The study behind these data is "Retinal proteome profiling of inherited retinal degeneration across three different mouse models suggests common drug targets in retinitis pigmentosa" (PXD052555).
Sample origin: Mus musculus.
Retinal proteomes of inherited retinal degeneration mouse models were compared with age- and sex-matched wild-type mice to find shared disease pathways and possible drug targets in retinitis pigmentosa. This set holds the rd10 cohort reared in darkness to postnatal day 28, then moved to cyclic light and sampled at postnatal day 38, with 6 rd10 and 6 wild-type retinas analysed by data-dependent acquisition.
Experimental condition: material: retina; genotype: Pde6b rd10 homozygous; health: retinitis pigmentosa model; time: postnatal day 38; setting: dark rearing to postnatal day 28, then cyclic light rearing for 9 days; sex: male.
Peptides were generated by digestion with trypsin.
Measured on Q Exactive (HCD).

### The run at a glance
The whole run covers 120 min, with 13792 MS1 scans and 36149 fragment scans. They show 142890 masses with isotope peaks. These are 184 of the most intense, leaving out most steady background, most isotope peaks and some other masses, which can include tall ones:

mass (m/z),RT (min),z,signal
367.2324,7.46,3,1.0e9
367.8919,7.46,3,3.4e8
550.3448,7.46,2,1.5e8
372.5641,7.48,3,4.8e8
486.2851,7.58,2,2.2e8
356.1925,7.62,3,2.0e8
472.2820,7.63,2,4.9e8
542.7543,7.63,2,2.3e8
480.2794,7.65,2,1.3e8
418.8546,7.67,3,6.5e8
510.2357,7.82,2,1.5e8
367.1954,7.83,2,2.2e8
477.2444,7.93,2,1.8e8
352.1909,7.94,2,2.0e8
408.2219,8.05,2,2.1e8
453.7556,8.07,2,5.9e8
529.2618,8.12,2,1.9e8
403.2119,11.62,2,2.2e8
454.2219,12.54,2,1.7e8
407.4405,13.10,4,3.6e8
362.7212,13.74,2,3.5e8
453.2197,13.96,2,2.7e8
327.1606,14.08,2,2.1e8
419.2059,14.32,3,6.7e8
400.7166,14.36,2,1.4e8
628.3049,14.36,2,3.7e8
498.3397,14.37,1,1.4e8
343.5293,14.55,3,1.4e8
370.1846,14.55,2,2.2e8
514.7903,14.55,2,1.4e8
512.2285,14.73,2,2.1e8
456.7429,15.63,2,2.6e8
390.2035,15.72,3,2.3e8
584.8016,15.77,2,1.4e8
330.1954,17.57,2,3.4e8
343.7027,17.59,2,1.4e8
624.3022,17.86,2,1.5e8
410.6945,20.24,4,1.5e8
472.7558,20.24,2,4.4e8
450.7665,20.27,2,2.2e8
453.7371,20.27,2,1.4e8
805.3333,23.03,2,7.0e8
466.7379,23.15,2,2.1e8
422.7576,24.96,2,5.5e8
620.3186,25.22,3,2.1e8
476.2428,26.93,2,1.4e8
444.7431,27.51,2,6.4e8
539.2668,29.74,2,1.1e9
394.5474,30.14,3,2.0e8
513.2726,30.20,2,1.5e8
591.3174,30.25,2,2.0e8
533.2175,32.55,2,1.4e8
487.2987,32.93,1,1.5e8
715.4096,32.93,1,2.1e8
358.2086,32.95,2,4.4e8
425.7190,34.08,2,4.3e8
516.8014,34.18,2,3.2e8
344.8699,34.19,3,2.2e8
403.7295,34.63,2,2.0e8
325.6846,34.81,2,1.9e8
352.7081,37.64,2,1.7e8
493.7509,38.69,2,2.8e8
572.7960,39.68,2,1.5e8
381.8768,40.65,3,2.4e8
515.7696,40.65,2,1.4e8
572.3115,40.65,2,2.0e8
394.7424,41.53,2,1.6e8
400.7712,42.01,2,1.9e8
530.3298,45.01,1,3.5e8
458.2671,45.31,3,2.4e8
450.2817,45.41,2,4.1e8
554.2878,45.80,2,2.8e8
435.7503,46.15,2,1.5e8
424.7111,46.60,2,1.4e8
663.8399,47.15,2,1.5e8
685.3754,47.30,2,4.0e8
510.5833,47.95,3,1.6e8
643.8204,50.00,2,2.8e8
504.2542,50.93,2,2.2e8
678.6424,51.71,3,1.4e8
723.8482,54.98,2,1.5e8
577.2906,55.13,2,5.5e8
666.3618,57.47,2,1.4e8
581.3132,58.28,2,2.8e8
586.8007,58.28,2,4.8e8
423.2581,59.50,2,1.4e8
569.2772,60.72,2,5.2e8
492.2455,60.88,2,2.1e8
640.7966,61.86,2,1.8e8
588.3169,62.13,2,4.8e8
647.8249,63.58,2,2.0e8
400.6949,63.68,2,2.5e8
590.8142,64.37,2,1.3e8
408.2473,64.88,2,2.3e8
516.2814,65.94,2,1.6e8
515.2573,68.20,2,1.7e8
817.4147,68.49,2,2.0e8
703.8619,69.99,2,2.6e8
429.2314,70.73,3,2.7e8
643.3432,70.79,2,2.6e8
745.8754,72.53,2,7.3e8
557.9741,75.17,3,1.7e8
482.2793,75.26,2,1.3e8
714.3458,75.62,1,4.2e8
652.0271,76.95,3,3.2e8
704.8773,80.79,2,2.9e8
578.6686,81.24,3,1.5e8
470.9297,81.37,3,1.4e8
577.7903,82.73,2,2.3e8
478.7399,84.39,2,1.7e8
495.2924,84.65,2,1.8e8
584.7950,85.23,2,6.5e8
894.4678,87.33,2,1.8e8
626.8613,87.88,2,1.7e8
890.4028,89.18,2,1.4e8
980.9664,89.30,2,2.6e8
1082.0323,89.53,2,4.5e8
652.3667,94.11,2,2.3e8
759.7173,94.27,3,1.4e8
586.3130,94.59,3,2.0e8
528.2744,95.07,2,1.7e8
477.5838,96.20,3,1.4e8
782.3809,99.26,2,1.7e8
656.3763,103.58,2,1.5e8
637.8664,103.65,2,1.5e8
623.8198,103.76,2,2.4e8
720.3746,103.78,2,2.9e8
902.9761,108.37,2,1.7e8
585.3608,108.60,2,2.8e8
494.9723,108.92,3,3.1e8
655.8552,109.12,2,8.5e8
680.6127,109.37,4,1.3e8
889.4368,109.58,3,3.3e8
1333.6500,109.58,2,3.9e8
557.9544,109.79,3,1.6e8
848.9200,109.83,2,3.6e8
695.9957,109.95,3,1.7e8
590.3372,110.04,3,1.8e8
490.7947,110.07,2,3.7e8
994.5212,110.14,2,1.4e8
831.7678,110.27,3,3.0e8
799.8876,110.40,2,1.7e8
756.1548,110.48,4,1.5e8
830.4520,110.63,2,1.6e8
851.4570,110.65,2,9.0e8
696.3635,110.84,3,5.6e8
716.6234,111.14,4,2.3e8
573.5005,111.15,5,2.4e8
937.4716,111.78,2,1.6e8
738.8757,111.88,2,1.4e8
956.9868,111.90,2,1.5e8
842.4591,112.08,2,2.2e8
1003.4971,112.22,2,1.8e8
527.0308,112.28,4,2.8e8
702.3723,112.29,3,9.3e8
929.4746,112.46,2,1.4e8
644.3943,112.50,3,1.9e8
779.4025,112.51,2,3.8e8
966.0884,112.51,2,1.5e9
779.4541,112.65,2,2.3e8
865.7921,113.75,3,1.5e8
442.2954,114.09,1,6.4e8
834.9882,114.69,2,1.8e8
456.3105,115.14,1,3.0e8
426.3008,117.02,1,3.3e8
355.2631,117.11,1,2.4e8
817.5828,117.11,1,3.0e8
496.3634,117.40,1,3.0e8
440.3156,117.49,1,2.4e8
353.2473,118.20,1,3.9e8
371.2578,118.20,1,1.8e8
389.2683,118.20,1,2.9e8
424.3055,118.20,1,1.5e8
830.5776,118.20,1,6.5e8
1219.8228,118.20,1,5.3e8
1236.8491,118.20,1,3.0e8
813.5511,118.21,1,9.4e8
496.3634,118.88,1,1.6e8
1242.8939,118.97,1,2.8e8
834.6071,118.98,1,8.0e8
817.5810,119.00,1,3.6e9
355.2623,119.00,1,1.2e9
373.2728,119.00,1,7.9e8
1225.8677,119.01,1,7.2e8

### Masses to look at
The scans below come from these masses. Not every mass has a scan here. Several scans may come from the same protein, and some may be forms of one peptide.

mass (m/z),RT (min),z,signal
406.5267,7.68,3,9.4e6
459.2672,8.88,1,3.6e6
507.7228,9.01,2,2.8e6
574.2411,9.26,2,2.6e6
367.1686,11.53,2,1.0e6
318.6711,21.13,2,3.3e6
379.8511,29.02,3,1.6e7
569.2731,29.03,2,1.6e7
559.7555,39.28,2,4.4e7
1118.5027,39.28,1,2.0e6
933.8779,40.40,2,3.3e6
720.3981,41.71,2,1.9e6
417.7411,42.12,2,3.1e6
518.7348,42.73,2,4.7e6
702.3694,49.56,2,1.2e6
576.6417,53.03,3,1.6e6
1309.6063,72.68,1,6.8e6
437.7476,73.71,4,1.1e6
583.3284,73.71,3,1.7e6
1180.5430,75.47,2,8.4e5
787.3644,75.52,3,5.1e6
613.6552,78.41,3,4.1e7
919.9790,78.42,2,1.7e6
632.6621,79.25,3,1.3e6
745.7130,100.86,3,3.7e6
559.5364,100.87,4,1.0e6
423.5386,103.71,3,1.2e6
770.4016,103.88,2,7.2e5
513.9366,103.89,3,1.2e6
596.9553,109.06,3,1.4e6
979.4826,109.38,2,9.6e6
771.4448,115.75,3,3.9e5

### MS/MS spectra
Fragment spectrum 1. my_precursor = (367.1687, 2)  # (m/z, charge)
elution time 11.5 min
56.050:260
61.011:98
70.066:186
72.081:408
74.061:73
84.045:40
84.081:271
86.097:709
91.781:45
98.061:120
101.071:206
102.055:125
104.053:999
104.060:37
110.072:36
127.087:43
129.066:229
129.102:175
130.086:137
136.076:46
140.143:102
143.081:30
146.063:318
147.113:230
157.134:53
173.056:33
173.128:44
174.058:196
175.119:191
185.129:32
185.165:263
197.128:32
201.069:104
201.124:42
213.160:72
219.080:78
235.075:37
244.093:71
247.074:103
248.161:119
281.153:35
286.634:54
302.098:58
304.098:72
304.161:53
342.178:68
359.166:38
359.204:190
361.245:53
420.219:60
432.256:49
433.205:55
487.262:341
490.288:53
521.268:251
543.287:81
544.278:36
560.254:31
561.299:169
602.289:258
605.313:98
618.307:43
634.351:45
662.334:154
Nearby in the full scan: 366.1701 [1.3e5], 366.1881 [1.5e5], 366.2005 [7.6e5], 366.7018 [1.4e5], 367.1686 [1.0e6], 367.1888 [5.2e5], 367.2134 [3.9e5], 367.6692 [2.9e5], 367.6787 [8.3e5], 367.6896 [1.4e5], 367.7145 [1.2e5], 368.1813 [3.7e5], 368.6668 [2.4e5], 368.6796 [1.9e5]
Best match: MDGAPSR
Match probability: 90%
From: Polypyrimidine tract-binding protein 2 (Ptbp2, Q91Z31)
Annotated peaks:
mz,ion
70.07,immonium P
104.05,immonium M
175.12,y1
219.08,a2
244.09,internal DGA
247.07,b2
304.10,b3
342.18,y3-NH3
359.20,y3
487.26,y5
602.29,y6

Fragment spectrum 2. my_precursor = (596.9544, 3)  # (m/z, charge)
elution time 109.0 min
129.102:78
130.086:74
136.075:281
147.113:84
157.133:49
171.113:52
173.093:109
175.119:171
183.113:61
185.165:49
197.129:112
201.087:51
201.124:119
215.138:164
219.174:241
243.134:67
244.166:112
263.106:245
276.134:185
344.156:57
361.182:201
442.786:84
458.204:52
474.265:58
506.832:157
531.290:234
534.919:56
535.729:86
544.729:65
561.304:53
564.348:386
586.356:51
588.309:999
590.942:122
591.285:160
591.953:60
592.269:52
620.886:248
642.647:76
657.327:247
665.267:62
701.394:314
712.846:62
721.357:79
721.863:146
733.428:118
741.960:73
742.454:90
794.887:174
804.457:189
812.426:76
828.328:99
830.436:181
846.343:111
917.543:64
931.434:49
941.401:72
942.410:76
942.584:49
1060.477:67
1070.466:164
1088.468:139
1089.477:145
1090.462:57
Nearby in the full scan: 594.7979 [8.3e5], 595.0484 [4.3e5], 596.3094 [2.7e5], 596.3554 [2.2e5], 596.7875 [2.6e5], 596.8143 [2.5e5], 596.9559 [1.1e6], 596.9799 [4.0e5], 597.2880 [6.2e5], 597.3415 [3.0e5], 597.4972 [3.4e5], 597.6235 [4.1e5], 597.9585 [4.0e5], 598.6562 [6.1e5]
Best match: no peptide assigned

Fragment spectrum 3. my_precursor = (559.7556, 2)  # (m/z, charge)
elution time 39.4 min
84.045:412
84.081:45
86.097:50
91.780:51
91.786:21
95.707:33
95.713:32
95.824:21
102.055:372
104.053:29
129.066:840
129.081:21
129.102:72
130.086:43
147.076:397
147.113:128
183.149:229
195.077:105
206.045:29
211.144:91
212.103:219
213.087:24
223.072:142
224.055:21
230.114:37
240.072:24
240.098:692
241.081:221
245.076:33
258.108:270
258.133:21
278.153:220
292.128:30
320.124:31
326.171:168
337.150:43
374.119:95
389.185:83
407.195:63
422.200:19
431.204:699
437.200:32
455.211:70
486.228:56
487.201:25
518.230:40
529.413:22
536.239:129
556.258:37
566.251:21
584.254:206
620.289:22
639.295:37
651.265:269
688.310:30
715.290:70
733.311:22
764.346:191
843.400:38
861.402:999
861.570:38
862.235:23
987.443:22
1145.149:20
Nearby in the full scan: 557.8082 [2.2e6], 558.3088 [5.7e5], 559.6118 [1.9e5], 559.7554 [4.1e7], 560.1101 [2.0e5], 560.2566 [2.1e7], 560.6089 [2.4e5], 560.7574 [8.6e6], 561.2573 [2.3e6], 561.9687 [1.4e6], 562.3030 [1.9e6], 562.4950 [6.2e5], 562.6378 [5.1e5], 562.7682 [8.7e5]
Best match: EQPLDEEMK
Match probability: 99%
From: Sodium/potassium-transporting ATPase subunit alpha-3 (Atp1a3, Q6PIC6)
Annotated peaks:
mz,ion
84.05,immonium E-H2O
84.08,immonium K-NH3
86.10,immonium L/I
102.06,a1
104.05,immonium M
129.10,y1-H2O
130.09,y1-NH3
147.11,y1
183.15,internal PL-CO
211.14,internal PL
230.11,a2
240.10,b2-H2O
241.08,b2-NH3
245.08,internal DE
258.11,b2
278.15,y2
326.17,internal PLD
337.15,b3-H2O
374.12,internal DEE
389.19,y3-H2O
407.20,y3
422.20,y7-H2O 2+
431.20,y7 2+
455.21,internal PLDE
486.23,y8-H2O 2+
487.20,internal LDEE
518.23,y4-H2O
536.24,y4
566.25,b5-NH3
584.25,internal PLDEE
651.27,y5
715.29,internal PLDEEM
764.35,y6
861.40,y7

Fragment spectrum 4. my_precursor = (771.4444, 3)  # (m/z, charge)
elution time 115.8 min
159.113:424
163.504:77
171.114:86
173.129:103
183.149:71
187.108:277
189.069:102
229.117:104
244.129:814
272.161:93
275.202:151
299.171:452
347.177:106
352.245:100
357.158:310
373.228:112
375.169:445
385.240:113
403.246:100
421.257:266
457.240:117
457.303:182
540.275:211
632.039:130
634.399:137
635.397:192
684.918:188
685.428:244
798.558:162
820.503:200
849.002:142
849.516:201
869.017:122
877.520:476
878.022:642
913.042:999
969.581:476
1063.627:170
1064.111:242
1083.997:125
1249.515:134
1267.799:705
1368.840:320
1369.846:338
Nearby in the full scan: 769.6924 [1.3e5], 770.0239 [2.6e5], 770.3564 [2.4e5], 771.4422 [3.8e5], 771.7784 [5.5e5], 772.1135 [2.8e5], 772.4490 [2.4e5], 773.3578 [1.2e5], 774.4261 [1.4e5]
Best match: SVGMIAGGTGITPMLQVIRAVLK
Match probability: 90%
From: NADH-cytochrome b5 reductase 3 (Cyb5r3, Q9DCN2)
Annotated peaks:
mz,ion
159.11,a2
171.11,internal GI
187.11,b2
189.07,internal GM
244.13,b3
272.16,internal TGI
299.17,internal IAGG
347.18,a4
357.16,b4-H2O
375.17,b4
634.40,y11 2+
684.92,y12 2+
798.56,y7
820.50,y15 2+
849.00,y16 2+
869.02,y17-NH3 2+
877.52,y17 2+
878.02,y17 2+ isotope
913.04,y18 2+
969.58,y19 2+
1063.63,y21 2+
1267.80,y11
1368.84,y12
1369.85,y12 isotope

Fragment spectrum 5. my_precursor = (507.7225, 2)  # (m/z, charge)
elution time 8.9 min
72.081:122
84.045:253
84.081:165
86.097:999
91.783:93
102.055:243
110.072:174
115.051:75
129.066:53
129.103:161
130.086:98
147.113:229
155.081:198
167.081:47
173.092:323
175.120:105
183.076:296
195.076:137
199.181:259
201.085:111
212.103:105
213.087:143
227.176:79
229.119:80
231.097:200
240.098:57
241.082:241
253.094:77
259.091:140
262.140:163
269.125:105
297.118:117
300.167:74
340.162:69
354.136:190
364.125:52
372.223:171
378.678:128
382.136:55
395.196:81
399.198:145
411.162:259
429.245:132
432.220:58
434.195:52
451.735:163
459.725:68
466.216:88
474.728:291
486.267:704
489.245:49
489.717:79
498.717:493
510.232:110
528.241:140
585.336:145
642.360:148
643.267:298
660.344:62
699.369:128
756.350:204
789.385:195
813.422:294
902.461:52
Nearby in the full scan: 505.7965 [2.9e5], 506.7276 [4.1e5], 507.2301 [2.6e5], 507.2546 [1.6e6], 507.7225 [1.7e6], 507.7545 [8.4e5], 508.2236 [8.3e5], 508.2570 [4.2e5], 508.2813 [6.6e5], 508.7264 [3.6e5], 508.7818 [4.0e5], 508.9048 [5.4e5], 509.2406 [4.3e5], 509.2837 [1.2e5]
Best match: EELDEHDK
Match probability: 99%
From: Thyroid hormone receptor-associated protein 3 (Thrap3, Q569Z6)
Annotated peaks:
mz,ion
84.05,immonium E-H2O
84.08,immonium K-NH3
86.10,immonium L/I
102.06,a1
110.07,immonium H
129.10,y1-H2O
130.09,y1-NH3
147.11,y1
231.10,a2
241.08,b2-H2O
259.09,b2
262.14,y2
364.13,internal DEH-H2O
378.68,y6 2+
382.14,internal DEH
399.20,y3
434.20,y7-H2O 2+
498.72,p-H2O 2+
510.23,y4-H2O
528.24,y4
643.27,y5
756.35,y6
Likely also present: EAGGGGVGGPGAK (2+, m/z 507.25): b2 201.09, y4 372.22, y5 429.25, y6 486.27, y7 585.34, y8 642.36, y11 813.42

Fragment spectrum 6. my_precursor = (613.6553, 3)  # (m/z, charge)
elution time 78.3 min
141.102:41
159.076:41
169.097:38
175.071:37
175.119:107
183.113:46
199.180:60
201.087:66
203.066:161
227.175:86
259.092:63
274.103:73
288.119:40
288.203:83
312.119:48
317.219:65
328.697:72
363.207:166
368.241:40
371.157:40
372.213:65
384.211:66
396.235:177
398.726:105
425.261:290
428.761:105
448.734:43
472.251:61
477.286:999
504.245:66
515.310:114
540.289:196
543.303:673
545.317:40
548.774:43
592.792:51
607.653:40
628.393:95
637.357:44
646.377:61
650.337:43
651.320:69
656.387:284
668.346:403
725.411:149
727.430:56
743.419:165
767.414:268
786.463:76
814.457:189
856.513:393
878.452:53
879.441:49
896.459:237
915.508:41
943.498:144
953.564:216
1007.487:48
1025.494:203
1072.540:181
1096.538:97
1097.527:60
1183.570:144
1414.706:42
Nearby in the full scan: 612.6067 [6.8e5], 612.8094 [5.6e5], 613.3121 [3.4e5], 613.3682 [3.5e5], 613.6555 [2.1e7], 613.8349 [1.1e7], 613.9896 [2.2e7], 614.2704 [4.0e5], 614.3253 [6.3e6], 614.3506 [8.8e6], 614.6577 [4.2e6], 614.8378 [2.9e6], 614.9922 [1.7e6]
Best match: RAPAFLSAEEVQDHLR
Match probability: 99%
From: Ketimine reductase mu-crystallin (Crym, O54983)
Annotated peaks:
mz,ion
141.10,internal AP-CO
159.08,internal SA
169.10,internal AP
175.12,y1
201.09,internal AE
259.09,internal EE
288.12,internal SAE
288.20,y2
328.70,b6 2+
363.21,b7-H2O 2+
368.24,a4
372.21,b7 2+
384.21,y6 2+
396.24,b4
398.73,b8-H2O 2+
425.26,y3
448.73,y7 2+
472.25,b9 2+
504.25,y8-H2O 2+
515.31,a5
540.29,y4
543.30,b5
548.77,y9 2+
607.65,p-H2O 3+
628.39,a6
650.34,b12 2+
651.32,y5-NH3
656.39,b6
668.35,y5
725.41,b7-H2O
743.42,b7
767.41,y6
786.46,a8
814.46,b8
878.45,y7-H2O
896.46,y7
915.51,a9
943.50,b9
1007.49,y8-H2O
1025.49,y8
1072.54,b10
1096.54,y9
1183.57,y10
1414.71,b13

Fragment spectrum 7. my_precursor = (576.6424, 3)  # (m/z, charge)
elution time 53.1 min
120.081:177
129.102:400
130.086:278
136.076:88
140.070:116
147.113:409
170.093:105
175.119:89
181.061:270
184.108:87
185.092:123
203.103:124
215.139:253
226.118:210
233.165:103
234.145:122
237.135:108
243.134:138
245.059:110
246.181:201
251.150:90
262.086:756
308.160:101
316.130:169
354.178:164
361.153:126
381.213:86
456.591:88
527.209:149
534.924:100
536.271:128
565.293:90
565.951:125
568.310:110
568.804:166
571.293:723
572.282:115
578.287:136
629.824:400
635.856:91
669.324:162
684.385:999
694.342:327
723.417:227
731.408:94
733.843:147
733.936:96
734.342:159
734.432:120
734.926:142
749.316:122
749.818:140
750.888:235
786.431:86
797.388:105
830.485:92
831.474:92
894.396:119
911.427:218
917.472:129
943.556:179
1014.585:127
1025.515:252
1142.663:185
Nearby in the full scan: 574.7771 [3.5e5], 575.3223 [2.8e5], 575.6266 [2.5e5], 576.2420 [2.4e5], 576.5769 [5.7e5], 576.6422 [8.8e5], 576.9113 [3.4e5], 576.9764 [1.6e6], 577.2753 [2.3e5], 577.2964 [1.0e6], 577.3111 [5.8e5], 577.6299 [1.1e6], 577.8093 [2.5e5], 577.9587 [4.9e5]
Best match: NM[+15.9949]VPQQALVIREGEK
Match probability: 99%
From: Sodium/potassium-transporting ATPase subunit alpha-3 (Atp1a3, Q6PIC6) (or a close relative)
Annotated peaks:
mz,ion
129.10,y1-H2O
130.09,y1-NH3
147.11,y1
245.06,b2-NH3
262.09,b2
354.18,internal PQQ
361.15,b3
456.59,y12 3+
635.86,y11 2+
684.39,y12 2+
731.41,y6
830.49,y7
943.56,y8
1014.59,y9
1142.66,y10

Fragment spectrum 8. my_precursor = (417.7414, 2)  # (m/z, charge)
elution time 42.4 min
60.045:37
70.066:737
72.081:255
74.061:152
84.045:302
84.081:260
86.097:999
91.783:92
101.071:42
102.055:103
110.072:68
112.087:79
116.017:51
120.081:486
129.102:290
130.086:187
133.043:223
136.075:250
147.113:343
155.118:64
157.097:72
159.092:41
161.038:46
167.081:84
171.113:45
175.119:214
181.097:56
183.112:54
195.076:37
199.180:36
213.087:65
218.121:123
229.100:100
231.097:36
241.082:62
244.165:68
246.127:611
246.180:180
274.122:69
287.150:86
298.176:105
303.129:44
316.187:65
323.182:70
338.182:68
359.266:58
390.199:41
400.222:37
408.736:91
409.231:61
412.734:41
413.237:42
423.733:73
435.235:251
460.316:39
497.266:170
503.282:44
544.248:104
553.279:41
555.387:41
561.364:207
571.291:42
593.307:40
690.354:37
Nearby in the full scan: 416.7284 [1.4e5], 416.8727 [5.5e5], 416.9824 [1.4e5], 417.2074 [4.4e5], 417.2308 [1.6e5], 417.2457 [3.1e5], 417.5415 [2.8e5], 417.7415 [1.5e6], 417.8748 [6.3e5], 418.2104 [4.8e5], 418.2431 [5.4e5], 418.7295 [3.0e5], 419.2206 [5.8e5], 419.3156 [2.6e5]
Best match: C[+57.0215]LTTIVK
Match probability: 99%
From: Annexin A1 (Anxa1, P10107)
Annotated peaks:
mz,ion
72.08,immonium V
74.06,immonium T
84.08,immonium K-NH3
86.10,immonium L/I
129.10,y1-H2O
130.09,y1-NH3
133.04,a1
147.11,y1
246.13,a2
246.18,y2
274.12,b2
298.18,internal LTT-H2O
316.19,internal LTT
359.27,y3
408.74,p-H2O 2+
409.23,p-NH3 2+
460.32,y4
561.36,y5
571.29,b5-H2O

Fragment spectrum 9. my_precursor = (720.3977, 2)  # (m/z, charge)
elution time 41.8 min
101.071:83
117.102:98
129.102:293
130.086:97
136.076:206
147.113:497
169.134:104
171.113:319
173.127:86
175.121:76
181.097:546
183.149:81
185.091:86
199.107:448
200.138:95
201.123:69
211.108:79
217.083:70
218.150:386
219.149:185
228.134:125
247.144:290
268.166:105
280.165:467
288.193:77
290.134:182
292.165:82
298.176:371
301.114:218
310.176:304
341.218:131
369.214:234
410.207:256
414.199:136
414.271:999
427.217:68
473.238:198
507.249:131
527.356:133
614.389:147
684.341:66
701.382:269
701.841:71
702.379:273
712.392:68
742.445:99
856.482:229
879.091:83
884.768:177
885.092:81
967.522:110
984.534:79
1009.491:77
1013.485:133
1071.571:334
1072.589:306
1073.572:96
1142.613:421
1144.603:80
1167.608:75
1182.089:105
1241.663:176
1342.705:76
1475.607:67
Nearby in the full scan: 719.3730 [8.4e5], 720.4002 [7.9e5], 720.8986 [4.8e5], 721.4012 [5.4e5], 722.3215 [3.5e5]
Best match: PTVASQNQSLPVAK
Match probability: 99%
From: Phosphatidylinositol-binding clathrin assembly protein (Picalm, Q7M6Y3)
Annotated peaks:
mz,ion
101.07,immonium Q
129.10,y1-H2O
130.09,y1-NH3
147.11,y1
171.11,a2
181.10,b2-H2O
199.11,b2
200.14,y2-H2O
201.12,y2-NH3
218.15,y2
268.17,internal PVA
280.17,b3-H2O
298.18,b3
341.22,a4
369.21,b4
414.27,y4
527.36,y5
614.39,y6
742.45,y7
856.48,y8
967.52,y9-NH3
984.53,y9
1009.49,b10-NH3
1071.57,y10
1142.61,y11

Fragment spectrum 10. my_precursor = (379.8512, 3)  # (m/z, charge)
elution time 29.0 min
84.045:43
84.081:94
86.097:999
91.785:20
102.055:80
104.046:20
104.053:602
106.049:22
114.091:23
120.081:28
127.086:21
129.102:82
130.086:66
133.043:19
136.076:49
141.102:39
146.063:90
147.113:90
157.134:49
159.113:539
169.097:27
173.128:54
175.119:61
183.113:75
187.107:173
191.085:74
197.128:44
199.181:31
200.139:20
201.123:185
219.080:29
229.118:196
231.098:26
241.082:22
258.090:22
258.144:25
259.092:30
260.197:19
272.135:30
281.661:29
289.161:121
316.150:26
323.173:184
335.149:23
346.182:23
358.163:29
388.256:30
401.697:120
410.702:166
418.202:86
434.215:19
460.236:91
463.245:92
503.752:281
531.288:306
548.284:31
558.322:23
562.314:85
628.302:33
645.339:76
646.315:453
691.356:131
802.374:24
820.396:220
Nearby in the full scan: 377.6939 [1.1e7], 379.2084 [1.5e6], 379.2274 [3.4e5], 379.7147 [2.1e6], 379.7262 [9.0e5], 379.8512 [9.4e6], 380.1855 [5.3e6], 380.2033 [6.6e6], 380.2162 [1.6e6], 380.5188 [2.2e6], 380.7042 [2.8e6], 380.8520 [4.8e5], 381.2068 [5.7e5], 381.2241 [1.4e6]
Best match: MSVEEVC[+57.0215]RK
Match probability: 99%
From: Sodium/potassium-transporting ATPase subunit alpha-3 (Atp1a3, Q6PIC6)
Annotated peaks:
mz,ion
84.05,immonium E-H2O
84.08,immonium K-NH3
102.06,immonium E
104.05,immonium M
129.10,y1-H2O
130.09,y1-NH3
133.04,immonium C(cam)
147.11,y1
191.09,a2
219.08,b2
281.66,y4 2+
316.15,internal SVE
346.18,y5 2+
358.16,internal VEE
401.70,y6-H2O 2+
410.70,y6 2+
460.24,y7 2+
463.25,y3
503.75,y8 2+
562.31,y4
691.36,y5
820.40,y6

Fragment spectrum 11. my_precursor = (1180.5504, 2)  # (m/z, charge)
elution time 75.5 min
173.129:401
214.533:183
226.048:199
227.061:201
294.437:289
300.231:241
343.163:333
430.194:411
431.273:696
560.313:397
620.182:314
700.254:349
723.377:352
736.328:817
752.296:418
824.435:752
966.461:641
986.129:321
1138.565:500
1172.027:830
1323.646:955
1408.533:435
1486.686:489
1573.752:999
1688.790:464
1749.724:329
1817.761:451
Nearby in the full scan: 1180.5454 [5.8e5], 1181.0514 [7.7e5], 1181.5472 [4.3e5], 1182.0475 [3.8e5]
Best match: TVNDLEDSYGQQWTYEQRK
Match probability: 90%
From: Sodium/potassium-transporting ATPase subunit alpha-3 (Atp1a3, Q6PIC6)
Annotated peaks:
mz,ion
173.13,a2
343.16,internal NDL
430.19,b4
431.27,y3
560.31,y4
723.38,y5
824.44,y6
1138.57,y8
1172.03,p-NH3 2+
1323.65,y10
1486.69,y11
1573.75,y12
1688.79,y13

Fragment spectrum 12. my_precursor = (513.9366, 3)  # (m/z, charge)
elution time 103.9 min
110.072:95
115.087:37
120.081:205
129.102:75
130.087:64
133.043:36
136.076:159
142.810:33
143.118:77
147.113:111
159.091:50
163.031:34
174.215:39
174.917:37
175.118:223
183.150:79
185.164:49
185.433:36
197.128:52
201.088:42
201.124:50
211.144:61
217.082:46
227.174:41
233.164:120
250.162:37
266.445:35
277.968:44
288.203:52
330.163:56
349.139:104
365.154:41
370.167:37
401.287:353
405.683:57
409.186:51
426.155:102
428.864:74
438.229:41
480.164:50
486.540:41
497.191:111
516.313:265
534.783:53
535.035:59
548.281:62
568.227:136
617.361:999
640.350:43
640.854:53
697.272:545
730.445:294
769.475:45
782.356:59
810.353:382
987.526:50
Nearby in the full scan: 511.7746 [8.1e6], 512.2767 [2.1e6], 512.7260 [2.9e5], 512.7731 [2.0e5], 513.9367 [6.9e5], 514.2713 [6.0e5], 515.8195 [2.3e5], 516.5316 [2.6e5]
Best match: C[+57.0215]QHAAEIITDLLR
Match probability: 99%
From: Far upstream element-binding protein 1 (Fubp1, Q91WJ8)
Annotated peaks:
mz,ion
110.07,immonium H
133.04,a1
175.12,y1
201.09,internal AE
217.08,internal TD
227.17,internal II
288.20,y2
330.16,internal ITD
349.14,b6 2+
401.29,y3
405.68,b7 2+
409.19,internal HAAE
426.16,b3
480.16,b4-NH3
497.19,b4
516.31,y4
568.23,b5
617.36,y5
697.27,b6
730.45,y6
782.36,a7
810.35,b7

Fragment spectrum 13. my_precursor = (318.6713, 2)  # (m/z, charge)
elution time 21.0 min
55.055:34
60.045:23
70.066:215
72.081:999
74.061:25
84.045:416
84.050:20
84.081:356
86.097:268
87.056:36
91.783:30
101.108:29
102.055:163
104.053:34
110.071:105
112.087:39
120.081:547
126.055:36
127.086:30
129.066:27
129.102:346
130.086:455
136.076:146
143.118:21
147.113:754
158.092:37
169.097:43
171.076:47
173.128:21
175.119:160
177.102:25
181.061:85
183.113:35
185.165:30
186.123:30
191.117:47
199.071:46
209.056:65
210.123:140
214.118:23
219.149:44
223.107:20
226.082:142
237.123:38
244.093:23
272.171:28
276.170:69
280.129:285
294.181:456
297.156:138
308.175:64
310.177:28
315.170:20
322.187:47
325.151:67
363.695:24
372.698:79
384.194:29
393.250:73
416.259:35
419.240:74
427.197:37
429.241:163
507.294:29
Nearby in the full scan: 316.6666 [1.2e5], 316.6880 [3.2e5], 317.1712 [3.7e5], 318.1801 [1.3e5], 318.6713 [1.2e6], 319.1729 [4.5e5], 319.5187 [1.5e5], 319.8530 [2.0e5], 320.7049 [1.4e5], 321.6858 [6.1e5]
Best match: no confident match

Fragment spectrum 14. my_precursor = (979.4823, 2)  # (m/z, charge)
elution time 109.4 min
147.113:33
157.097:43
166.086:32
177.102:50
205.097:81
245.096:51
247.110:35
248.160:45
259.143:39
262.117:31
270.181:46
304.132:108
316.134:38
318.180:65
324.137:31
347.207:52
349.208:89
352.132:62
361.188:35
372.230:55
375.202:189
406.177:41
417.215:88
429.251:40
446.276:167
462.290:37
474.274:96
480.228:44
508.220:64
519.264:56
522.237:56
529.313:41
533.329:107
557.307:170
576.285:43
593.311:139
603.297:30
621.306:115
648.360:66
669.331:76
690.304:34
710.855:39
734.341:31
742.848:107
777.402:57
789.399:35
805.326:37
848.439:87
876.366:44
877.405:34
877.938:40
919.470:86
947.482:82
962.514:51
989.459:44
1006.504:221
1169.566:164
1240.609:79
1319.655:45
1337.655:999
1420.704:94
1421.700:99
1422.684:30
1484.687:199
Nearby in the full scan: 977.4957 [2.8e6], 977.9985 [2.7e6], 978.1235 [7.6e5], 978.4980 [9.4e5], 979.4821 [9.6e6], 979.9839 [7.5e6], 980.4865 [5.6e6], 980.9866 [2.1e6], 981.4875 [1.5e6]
Best match: GFLGVM[+15.9949]PAYSAAEDALTTK
Match probability: 99%
From: Ketimine reductase mu-crystallin (Crym, O54983)
Annotated peaks:
mz,ion
147.11,y1
157.10,internal GV
177.10,a2
205.10,b2
245.10,internal M[+15.9949]P
247.11,internal VM[+15.9949]
248.16,y2
270.18,internal LGV
304.13,internal GVM[+15.9949]
316.13,internal M[+15.9949]PA
318.18,b3
347.21,a4
349.21,y3
375.20,b4
417.22,internal LGVM[+15.9949]
446.28,a5
462.29,y4
474.27,b5
533.33,y5
557.31,b6-CH4SO
576.29,y11-H2O 2+
593.31,a6
603.30,b6-H2O
621.31,b6
648.36,y6
669.33,y13 2+
710.86,y14-CH4SO 2+
734.34,y14-NH3 2+
742.85,y14 2+
777.40,y7
789.40,b8
848.44,y8
919.47,y9
947.48,p-CH4SO 2+
1006.50,y10
1169.57,y11
1240.61,y12
1319.66,y13-H2O
1337.66,y13
1484.69,y14

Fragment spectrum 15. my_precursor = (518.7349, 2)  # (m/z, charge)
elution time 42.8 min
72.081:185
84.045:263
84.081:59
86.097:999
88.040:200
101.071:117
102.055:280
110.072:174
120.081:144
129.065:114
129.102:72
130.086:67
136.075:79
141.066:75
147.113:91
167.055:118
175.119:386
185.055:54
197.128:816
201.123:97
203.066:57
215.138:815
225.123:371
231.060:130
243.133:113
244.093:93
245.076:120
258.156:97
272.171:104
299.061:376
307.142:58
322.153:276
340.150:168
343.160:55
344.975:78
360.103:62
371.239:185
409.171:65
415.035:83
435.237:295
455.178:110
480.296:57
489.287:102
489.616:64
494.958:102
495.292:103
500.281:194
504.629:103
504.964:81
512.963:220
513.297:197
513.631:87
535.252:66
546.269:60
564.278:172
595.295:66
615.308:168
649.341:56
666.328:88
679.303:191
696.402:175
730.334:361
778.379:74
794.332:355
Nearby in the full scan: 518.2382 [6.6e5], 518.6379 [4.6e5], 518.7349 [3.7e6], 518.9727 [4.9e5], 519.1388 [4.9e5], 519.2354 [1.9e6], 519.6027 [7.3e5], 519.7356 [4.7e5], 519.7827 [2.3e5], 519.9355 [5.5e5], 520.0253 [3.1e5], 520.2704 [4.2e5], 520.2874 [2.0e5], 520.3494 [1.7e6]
Best match: ELDDELM[+15.9949]R
Match probability: 99%
From: Ketimine reductase mu-crystallin (Crym, O54983)
Annotated peaks:
mz,ion
84.05,immonium E-H2O
86.10,immonium L/I
88.04,immonium D
102.06,a1
175.12,y1
203.07,internal DD-CO
215.14,a2
225.12,b2-H2O
231.06,internal DD
243.13,b2
245.08,internal DE
258.16,y2-CH4SO
322.15,y2
340.15,b3-H2O
360.10,internal DDE
371.24,y3-CH4SO
435.24,y3
455.18,b4-H2O
500.28,y4-CH4SO
546.27,y4-H2O
564.28,y4
615.31,y5-CH4SO
679.30,y5
730.33,y6-CH4SO
794.33,y6
Likely also present: HQALQAEIAGHEPR (3+, m/z 519.60): y2 272.17, y5 595.30, b6 649.34, y6 666.33, b7 778.38

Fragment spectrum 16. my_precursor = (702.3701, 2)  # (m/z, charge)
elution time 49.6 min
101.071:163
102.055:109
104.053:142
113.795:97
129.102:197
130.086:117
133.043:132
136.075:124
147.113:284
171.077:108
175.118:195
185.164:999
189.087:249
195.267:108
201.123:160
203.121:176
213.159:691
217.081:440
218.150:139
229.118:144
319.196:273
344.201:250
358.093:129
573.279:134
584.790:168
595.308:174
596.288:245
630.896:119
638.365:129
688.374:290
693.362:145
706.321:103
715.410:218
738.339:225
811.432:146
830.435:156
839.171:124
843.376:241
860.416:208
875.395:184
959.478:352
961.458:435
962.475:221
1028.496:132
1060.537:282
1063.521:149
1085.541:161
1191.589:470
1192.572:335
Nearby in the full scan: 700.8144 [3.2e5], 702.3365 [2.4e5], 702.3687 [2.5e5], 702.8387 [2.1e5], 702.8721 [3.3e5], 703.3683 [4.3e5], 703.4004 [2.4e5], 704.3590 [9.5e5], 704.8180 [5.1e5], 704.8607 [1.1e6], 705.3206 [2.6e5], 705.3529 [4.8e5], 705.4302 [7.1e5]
Best match: VIMVTGDHPITAK plus a sodium ion in place of a proton (+21.982 Da), site not determined
Match probability: 90%
From: Sodium/potassium-transporting ATPase subunit alpha-3 (Atp1a3, Q6PIC6) (or a close relative)
Annotated peaks:
mz,ion
104.05,immonium M
129.10,y1-H2O
130.09,y1-NH3
147.11,y1
185.16,a2
201.12,y2-NH3
213.16,b2
218.15,y2
319.20,y3
344.20,b3
584.79,b11-H2O 2+
596.29,y11 2+
693.36,p-H2O 2+
738.34,b7
860.42,y8
875.40,b8
961.46,y9
1060.54,y10
1085.54,b10
1191.59,y11

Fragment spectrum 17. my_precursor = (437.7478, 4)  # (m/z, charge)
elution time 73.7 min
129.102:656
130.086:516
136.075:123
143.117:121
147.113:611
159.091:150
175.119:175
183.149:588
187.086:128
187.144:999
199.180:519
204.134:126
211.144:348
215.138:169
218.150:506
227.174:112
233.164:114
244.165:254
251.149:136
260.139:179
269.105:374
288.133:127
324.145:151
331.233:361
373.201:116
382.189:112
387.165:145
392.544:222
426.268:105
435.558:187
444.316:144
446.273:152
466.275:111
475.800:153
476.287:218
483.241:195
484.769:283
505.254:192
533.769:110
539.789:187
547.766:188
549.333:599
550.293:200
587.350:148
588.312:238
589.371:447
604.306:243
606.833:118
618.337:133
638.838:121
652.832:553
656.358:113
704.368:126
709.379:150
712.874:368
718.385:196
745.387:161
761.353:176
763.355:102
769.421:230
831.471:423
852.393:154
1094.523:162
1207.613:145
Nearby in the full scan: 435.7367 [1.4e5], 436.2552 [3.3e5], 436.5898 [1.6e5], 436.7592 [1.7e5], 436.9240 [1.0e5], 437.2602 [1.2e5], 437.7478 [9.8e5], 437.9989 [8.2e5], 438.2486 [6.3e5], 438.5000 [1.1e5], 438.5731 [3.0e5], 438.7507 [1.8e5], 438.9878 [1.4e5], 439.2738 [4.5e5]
Best match: PLLNSIRHEDELLAK
Match probability: 90%
Annotated peaks:
mz,ion
129.10,y1-H2O
130.09,y1-NH3
147.11,y1
183.15,a2
211.14,b2
218.15,y2
331.23,y3
392.54,b10 3+
435.56,b11 3+
444.32,y4
466.28,b8 2+
588.31,b10 2+
652.83,b11 2+
704.37,y12-NH3 2+
709.38,b12 2+
712.87,y12 2+
769.42,y13 2+

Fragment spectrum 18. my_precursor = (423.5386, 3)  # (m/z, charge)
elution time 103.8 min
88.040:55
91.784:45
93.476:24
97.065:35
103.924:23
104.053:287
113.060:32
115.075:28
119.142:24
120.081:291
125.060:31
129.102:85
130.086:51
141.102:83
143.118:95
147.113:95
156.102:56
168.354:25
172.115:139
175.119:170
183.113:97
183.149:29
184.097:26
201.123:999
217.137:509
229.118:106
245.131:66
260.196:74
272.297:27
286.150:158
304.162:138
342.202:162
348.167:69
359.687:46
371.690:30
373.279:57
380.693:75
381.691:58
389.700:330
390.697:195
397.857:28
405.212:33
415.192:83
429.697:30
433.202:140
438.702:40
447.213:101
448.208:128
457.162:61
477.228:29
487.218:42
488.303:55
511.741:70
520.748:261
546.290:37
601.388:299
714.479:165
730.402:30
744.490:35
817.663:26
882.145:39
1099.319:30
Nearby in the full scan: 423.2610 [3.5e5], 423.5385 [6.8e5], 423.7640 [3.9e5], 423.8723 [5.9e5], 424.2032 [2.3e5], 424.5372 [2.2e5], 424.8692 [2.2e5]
Best match: unidentified

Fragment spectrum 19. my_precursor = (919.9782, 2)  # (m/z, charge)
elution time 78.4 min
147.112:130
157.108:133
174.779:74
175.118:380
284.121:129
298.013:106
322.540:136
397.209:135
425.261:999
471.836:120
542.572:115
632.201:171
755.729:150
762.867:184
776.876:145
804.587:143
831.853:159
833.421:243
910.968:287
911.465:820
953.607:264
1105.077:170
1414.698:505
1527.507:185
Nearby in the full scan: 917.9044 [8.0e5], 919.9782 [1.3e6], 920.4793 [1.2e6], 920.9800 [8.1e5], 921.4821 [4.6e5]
Same neutral mass as scan 6, at another charge and at about the same time. Shared peaks include scan 6's b13, y1 and y3.
Best match: RAPAFLSAEEVQDHLR
Match probability: 60%
Competing matches: something else (40%)
From: Ketimine reductase mu-crystallin (Crym, O54983), if the peptide is right
Annotated peaks:
mz,ion
157.11,y1-H2O
175.12,y1
425.26,y3
833.42,y15-NH3 2+
910.97,p-H2O 2+
911.47,p-NH3 2+
1414.70,b13

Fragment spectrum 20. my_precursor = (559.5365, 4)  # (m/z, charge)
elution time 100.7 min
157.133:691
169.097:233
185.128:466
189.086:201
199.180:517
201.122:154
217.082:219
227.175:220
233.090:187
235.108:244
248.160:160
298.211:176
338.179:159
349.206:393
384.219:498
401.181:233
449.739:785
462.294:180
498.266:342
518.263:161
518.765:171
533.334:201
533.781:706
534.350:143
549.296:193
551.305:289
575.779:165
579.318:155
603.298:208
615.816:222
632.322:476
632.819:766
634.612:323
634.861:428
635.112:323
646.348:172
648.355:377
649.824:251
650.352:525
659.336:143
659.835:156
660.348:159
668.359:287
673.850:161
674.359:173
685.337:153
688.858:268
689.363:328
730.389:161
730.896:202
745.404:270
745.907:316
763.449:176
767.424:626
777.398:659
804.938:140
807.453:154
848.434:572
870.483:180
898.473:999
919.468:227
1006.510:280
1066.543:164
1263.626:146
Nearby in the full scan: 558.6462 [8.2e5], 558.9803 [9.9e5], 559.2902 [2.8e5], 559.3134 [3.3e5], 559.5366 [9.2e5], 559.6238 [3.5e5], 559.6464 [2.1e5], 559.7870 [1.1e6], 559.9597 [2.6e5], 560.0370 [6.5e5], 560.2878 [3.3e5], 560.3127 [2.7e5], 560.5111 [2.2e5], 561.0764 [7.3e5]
Compared with scan 14, this peptide measures about 277.17 Da heavier. The peaks in common include that scan's y3, y4, y5, y6, y7, y8, y9 and y10. Moved by the same mass: scan 14's b6 to 898.47 (b8 here), b8 to 1066.54 (b10 here).
Best match: HRGFLGVMPAYSAAEDALTTK
Match probability: 99%
From: Ketimine reductase mu-crystallin (Crym, O54983)
Annotated peaks:
mz,ion
157.13,internal AL-CO
169.10,internal PA
185.13,internal AL
235.11,internal AY
248.16,y2
349.21,y3
384.22,b7 2+
449.74,b8 2+
462.29,y4
498.27,b4
533.33,y5
533.78,b10 2+
648.36,y6
649.82,b12-H2O 2+
650.35,b6-H2O
668.36,b6
685.34,b13-H2O 2+
767.42,b7
777.40,y7
848.43,y8
898.47,b8
919.47,y9
1006.51,y10
1066.54,b10

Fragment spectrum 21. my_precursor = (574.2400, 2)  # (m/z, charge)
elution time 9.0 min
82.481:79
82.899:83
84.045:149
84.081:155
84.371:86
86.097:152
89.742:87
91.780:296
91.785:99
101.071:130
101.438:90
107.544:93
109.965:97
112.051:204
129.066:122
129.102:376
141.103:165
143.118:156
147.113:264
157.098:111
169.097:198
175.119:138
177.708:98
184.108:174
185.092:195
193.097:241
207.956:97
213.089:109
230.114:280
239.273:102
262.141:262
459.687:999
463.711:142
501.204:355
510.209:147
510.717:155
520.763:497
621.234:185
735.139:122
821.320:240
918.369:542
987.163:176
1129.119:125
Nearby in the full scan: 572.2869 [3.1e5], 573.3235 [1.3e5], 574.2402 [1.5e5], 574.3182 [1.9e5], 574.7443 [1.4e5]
Best match: GATPAEDDEDK
Match probability: 99%
From: Elongation factor 1-delta (Eef1d, P57776)
Annotated peaks:
mz,ion
84.05,immonium E-H2O
84.08,immonium K-NH3
101.07,a2
129.07,b2
129.10,y1-H2O
141.10,internal PA-CO
147.11,y1
169.10,internal PA
230.11,b3
262.14,y2
459.69,y8 2+
501.20,y9-H2O 2+
510.21,y9 2+
621.23,y5
821.32,y7
918.37,y8

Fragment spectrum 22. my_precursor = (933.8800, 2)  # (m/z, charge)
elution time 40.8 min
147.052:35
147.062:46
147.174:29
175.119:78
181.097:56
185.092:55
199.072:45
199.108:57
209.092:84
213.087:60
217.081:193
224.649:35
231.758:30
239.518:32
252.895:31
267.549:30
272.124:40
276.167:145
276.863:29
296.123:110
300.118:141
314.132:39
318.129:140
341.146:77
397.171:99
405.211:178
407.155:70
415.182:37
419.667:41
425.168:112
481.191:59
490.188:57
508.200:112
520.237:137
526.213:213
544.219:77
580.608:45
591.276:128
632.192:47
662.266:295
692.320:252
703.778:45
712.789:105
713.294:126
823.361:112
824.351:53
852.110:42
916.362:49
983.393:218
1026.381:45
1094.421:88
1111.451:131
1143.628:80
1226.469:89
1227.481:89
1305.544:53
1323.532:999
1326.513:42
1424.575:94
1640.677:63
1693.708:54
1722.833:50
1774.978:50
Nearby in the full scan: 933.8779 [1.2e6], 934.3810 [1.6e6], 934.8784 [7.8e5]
Best match: EPSETPDQC[+57.0215]MTADETR
Match probability: 99%
From: CD44 antigen (Cd44, P15379)
Annotated peaks:
mz,ion
175.12,y1
185.09,internal PS
199.07,internal SE-H2O
199.11,a2
209.09,b2-H2O
213.09,internal PD
217.08,internal SE
276.17,y2
296.12,b3-H2O
300.12,internal SET-H2O
314.13,b3
318.13,internal SET
341.15,internal PDQ
405.21,y3
415.18,internal PSET
425.17,b4-H2O
520.24,y4
526.21,b5-H2O
544.22,b5
591.28,y5
662.27,y11 2+
692.32,y6
703.78,y12-H2O 2+
712.79,y12 2+
713.29,y12 2+ isotope
823.36,y7
983.39,y8
1026.38,b9-H2O
1094.42,y9-NH3
1111.45,y9
1226.47,y10
1227.48,y10 isotope
1323.53,y11
1424.58,y12

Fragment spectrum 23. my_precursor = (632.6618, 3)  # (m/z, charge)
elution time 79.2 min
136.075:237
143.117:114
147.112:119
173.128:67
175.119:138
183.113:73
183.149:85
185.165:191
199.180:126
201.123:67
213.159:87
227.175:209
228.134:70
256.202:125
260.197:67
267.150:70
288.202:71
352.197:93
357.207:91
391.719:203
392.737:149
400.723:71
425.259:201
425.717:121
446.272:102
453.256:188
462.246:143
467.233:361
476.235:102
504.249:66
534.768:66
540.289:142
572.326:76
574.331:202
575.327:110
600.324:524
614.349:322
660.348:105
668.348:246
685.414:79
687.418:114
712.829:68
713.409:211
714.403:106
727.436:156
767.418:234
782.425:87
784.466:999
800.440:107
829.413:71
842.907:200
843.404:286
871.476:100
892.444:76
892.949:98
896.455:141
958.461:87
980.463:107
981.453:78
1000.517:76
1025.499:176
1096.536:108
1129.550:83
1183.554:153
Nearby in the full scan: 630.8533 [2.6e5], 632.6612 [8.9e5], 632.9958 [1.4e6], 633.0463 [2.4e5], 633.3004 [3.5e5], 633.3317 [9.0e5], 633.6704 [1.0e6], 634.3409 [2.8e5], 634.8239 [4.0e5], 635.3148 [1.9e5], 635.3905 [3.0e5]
Compared with scan 6, the neutral mass is about 57.02 Da heavier. The peaks in common include scan 6's y3, y4, y5, y6, y7, y8, y9 and y10. Shifted by that mass, divided by the ion's charge: that scan's b4 to 453.26, b5 to 600.32, b6 to 713.41, b6 2+ to 357.21, b7 to 800.44.
Best match: [+57.0215]-RAPAFLSAEEVQDHLR
Match probability: 65%
Competing matches: something else (35%)
From: Ketimine reductase mu-crystallin (Crym, O54983), if the peptide is right
Annotated peaks:
mz,ion
175.12,y1
288.20,y2
357.21,b6 2+
391.72,b7-H2O 2+
400.72,b7 2+
425.26,y3
453.26,b4
504.25,y8-H2O 2+
540.29,y4
572.33,a5
600.32,b5
668.35,y5
685.41,a6
713.41,b6
767.42,y6
782.43,b7-H2O
800.44,b7
871.48,b8
896.46,y7
1000.52,b9
1025.50,y8
1096.54,y9
1129.55,b10
1183.55,y10

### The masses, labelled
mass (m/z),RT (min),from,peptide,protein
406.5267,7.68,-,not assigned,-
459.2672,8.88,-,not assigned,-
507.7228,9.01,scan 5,EELDEHDK,Thrap3
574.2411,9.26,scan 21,GATPAEDDEDK,Eef1d
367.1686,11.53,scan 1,MDGAPSR,Ptbp2
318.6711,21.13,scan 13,not assigned,-
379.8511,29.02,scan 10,MSVEEVC[+57.0215]RK,Atp1a3
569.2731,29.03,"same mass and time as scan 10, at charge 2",MSVEEVC[+57.0215]RK,Atp1a3
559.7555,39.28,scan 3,EQPLDEEMK,Atp1a3
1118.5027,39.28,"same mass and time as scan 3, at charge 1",EQPLDEEMK,Atp1a3
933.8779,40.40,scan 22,EPSETPDQC[+57.0215]MTADETR,Cd44
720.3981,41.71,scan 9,PTVASQNQSLPVAK,Picalm
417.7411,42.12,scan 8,C[+57.0215]LTTIVK,Anxa1
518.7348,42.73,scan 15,ELDDELM[+15.9949]R,Crym
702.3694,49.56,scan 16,"VIMVTGDHPITAK and a sodium ion in place of a proton (+21.982 Da), position not fixed by the fragments",Atp1a3 (or a close relative)
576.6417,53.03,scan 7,NM[+15.9949]VPQQALVIREGEK,Atp1a3 (or a close relative)
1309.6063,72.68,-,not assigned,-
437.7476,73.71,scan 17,PLLNSIRHEDELLAK,-
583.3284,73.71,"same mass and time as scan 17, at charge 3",PLLNSIRHEDELLAK,-
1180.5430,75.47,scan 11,TVNDLEDSYGQQWTYEQRK,Atp1a3
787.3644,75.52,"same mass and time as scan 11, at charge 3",TVNDLEDSYGQQWTYEQRK,Atp1a3
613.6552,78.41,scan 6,RAPAFLSAEEVQDHLR,Crym
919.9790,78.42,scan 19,RAPAFLSAEEVQDHLR (uncertain),"Crym, if the peptide is right"
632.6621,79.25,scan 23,[+57.0215]-RAPAFLSAEEVQDHLR (uncertain),"Crym, if the peptide is right"
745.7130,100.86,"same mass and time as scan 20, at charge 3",HRGFLGVMPAYSAAEDALTTK,Crym
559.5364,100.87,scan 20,HRGFLGVMPAYSAAEDALTTK,Crym
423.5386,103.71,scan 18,not assigned,-
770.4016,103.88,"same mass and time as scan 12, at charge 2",C[+57.0215]QHAAEIITDLLR,Fubp1
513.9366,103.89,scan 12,C[+57.0215]QHAAEIITDLLR,Fubp1
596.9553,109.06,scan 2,not assigned,-
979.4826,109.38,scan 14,GFLGVM[+15.9949]PAYSAAEDALTTK,Crym
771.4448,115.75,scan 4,SVGMIAGGTGITPMLQVIRAVLK,Cyb5r3

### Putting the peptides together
- Scans 3, 7, 10, 11 and 16: 5 peptides of Sodium/potassium-transporting ATPase subunit alpha-3 (Atp1a3, Q6PIC6). These scans cover residues 36-44, 153-167, 517-525, 603-615 and 884-902 of its 1013 residues. 2 of the peptides could also come from a close relative.
- Scans 6, 14, 15 and 20: 4 peptides of Ketimine reductase mu-crystallin (Crym, O54983). These scans cover residues 3-18, 55-75 and 234-241 of its 313 residues. Scans 19 and 23 may belong here too.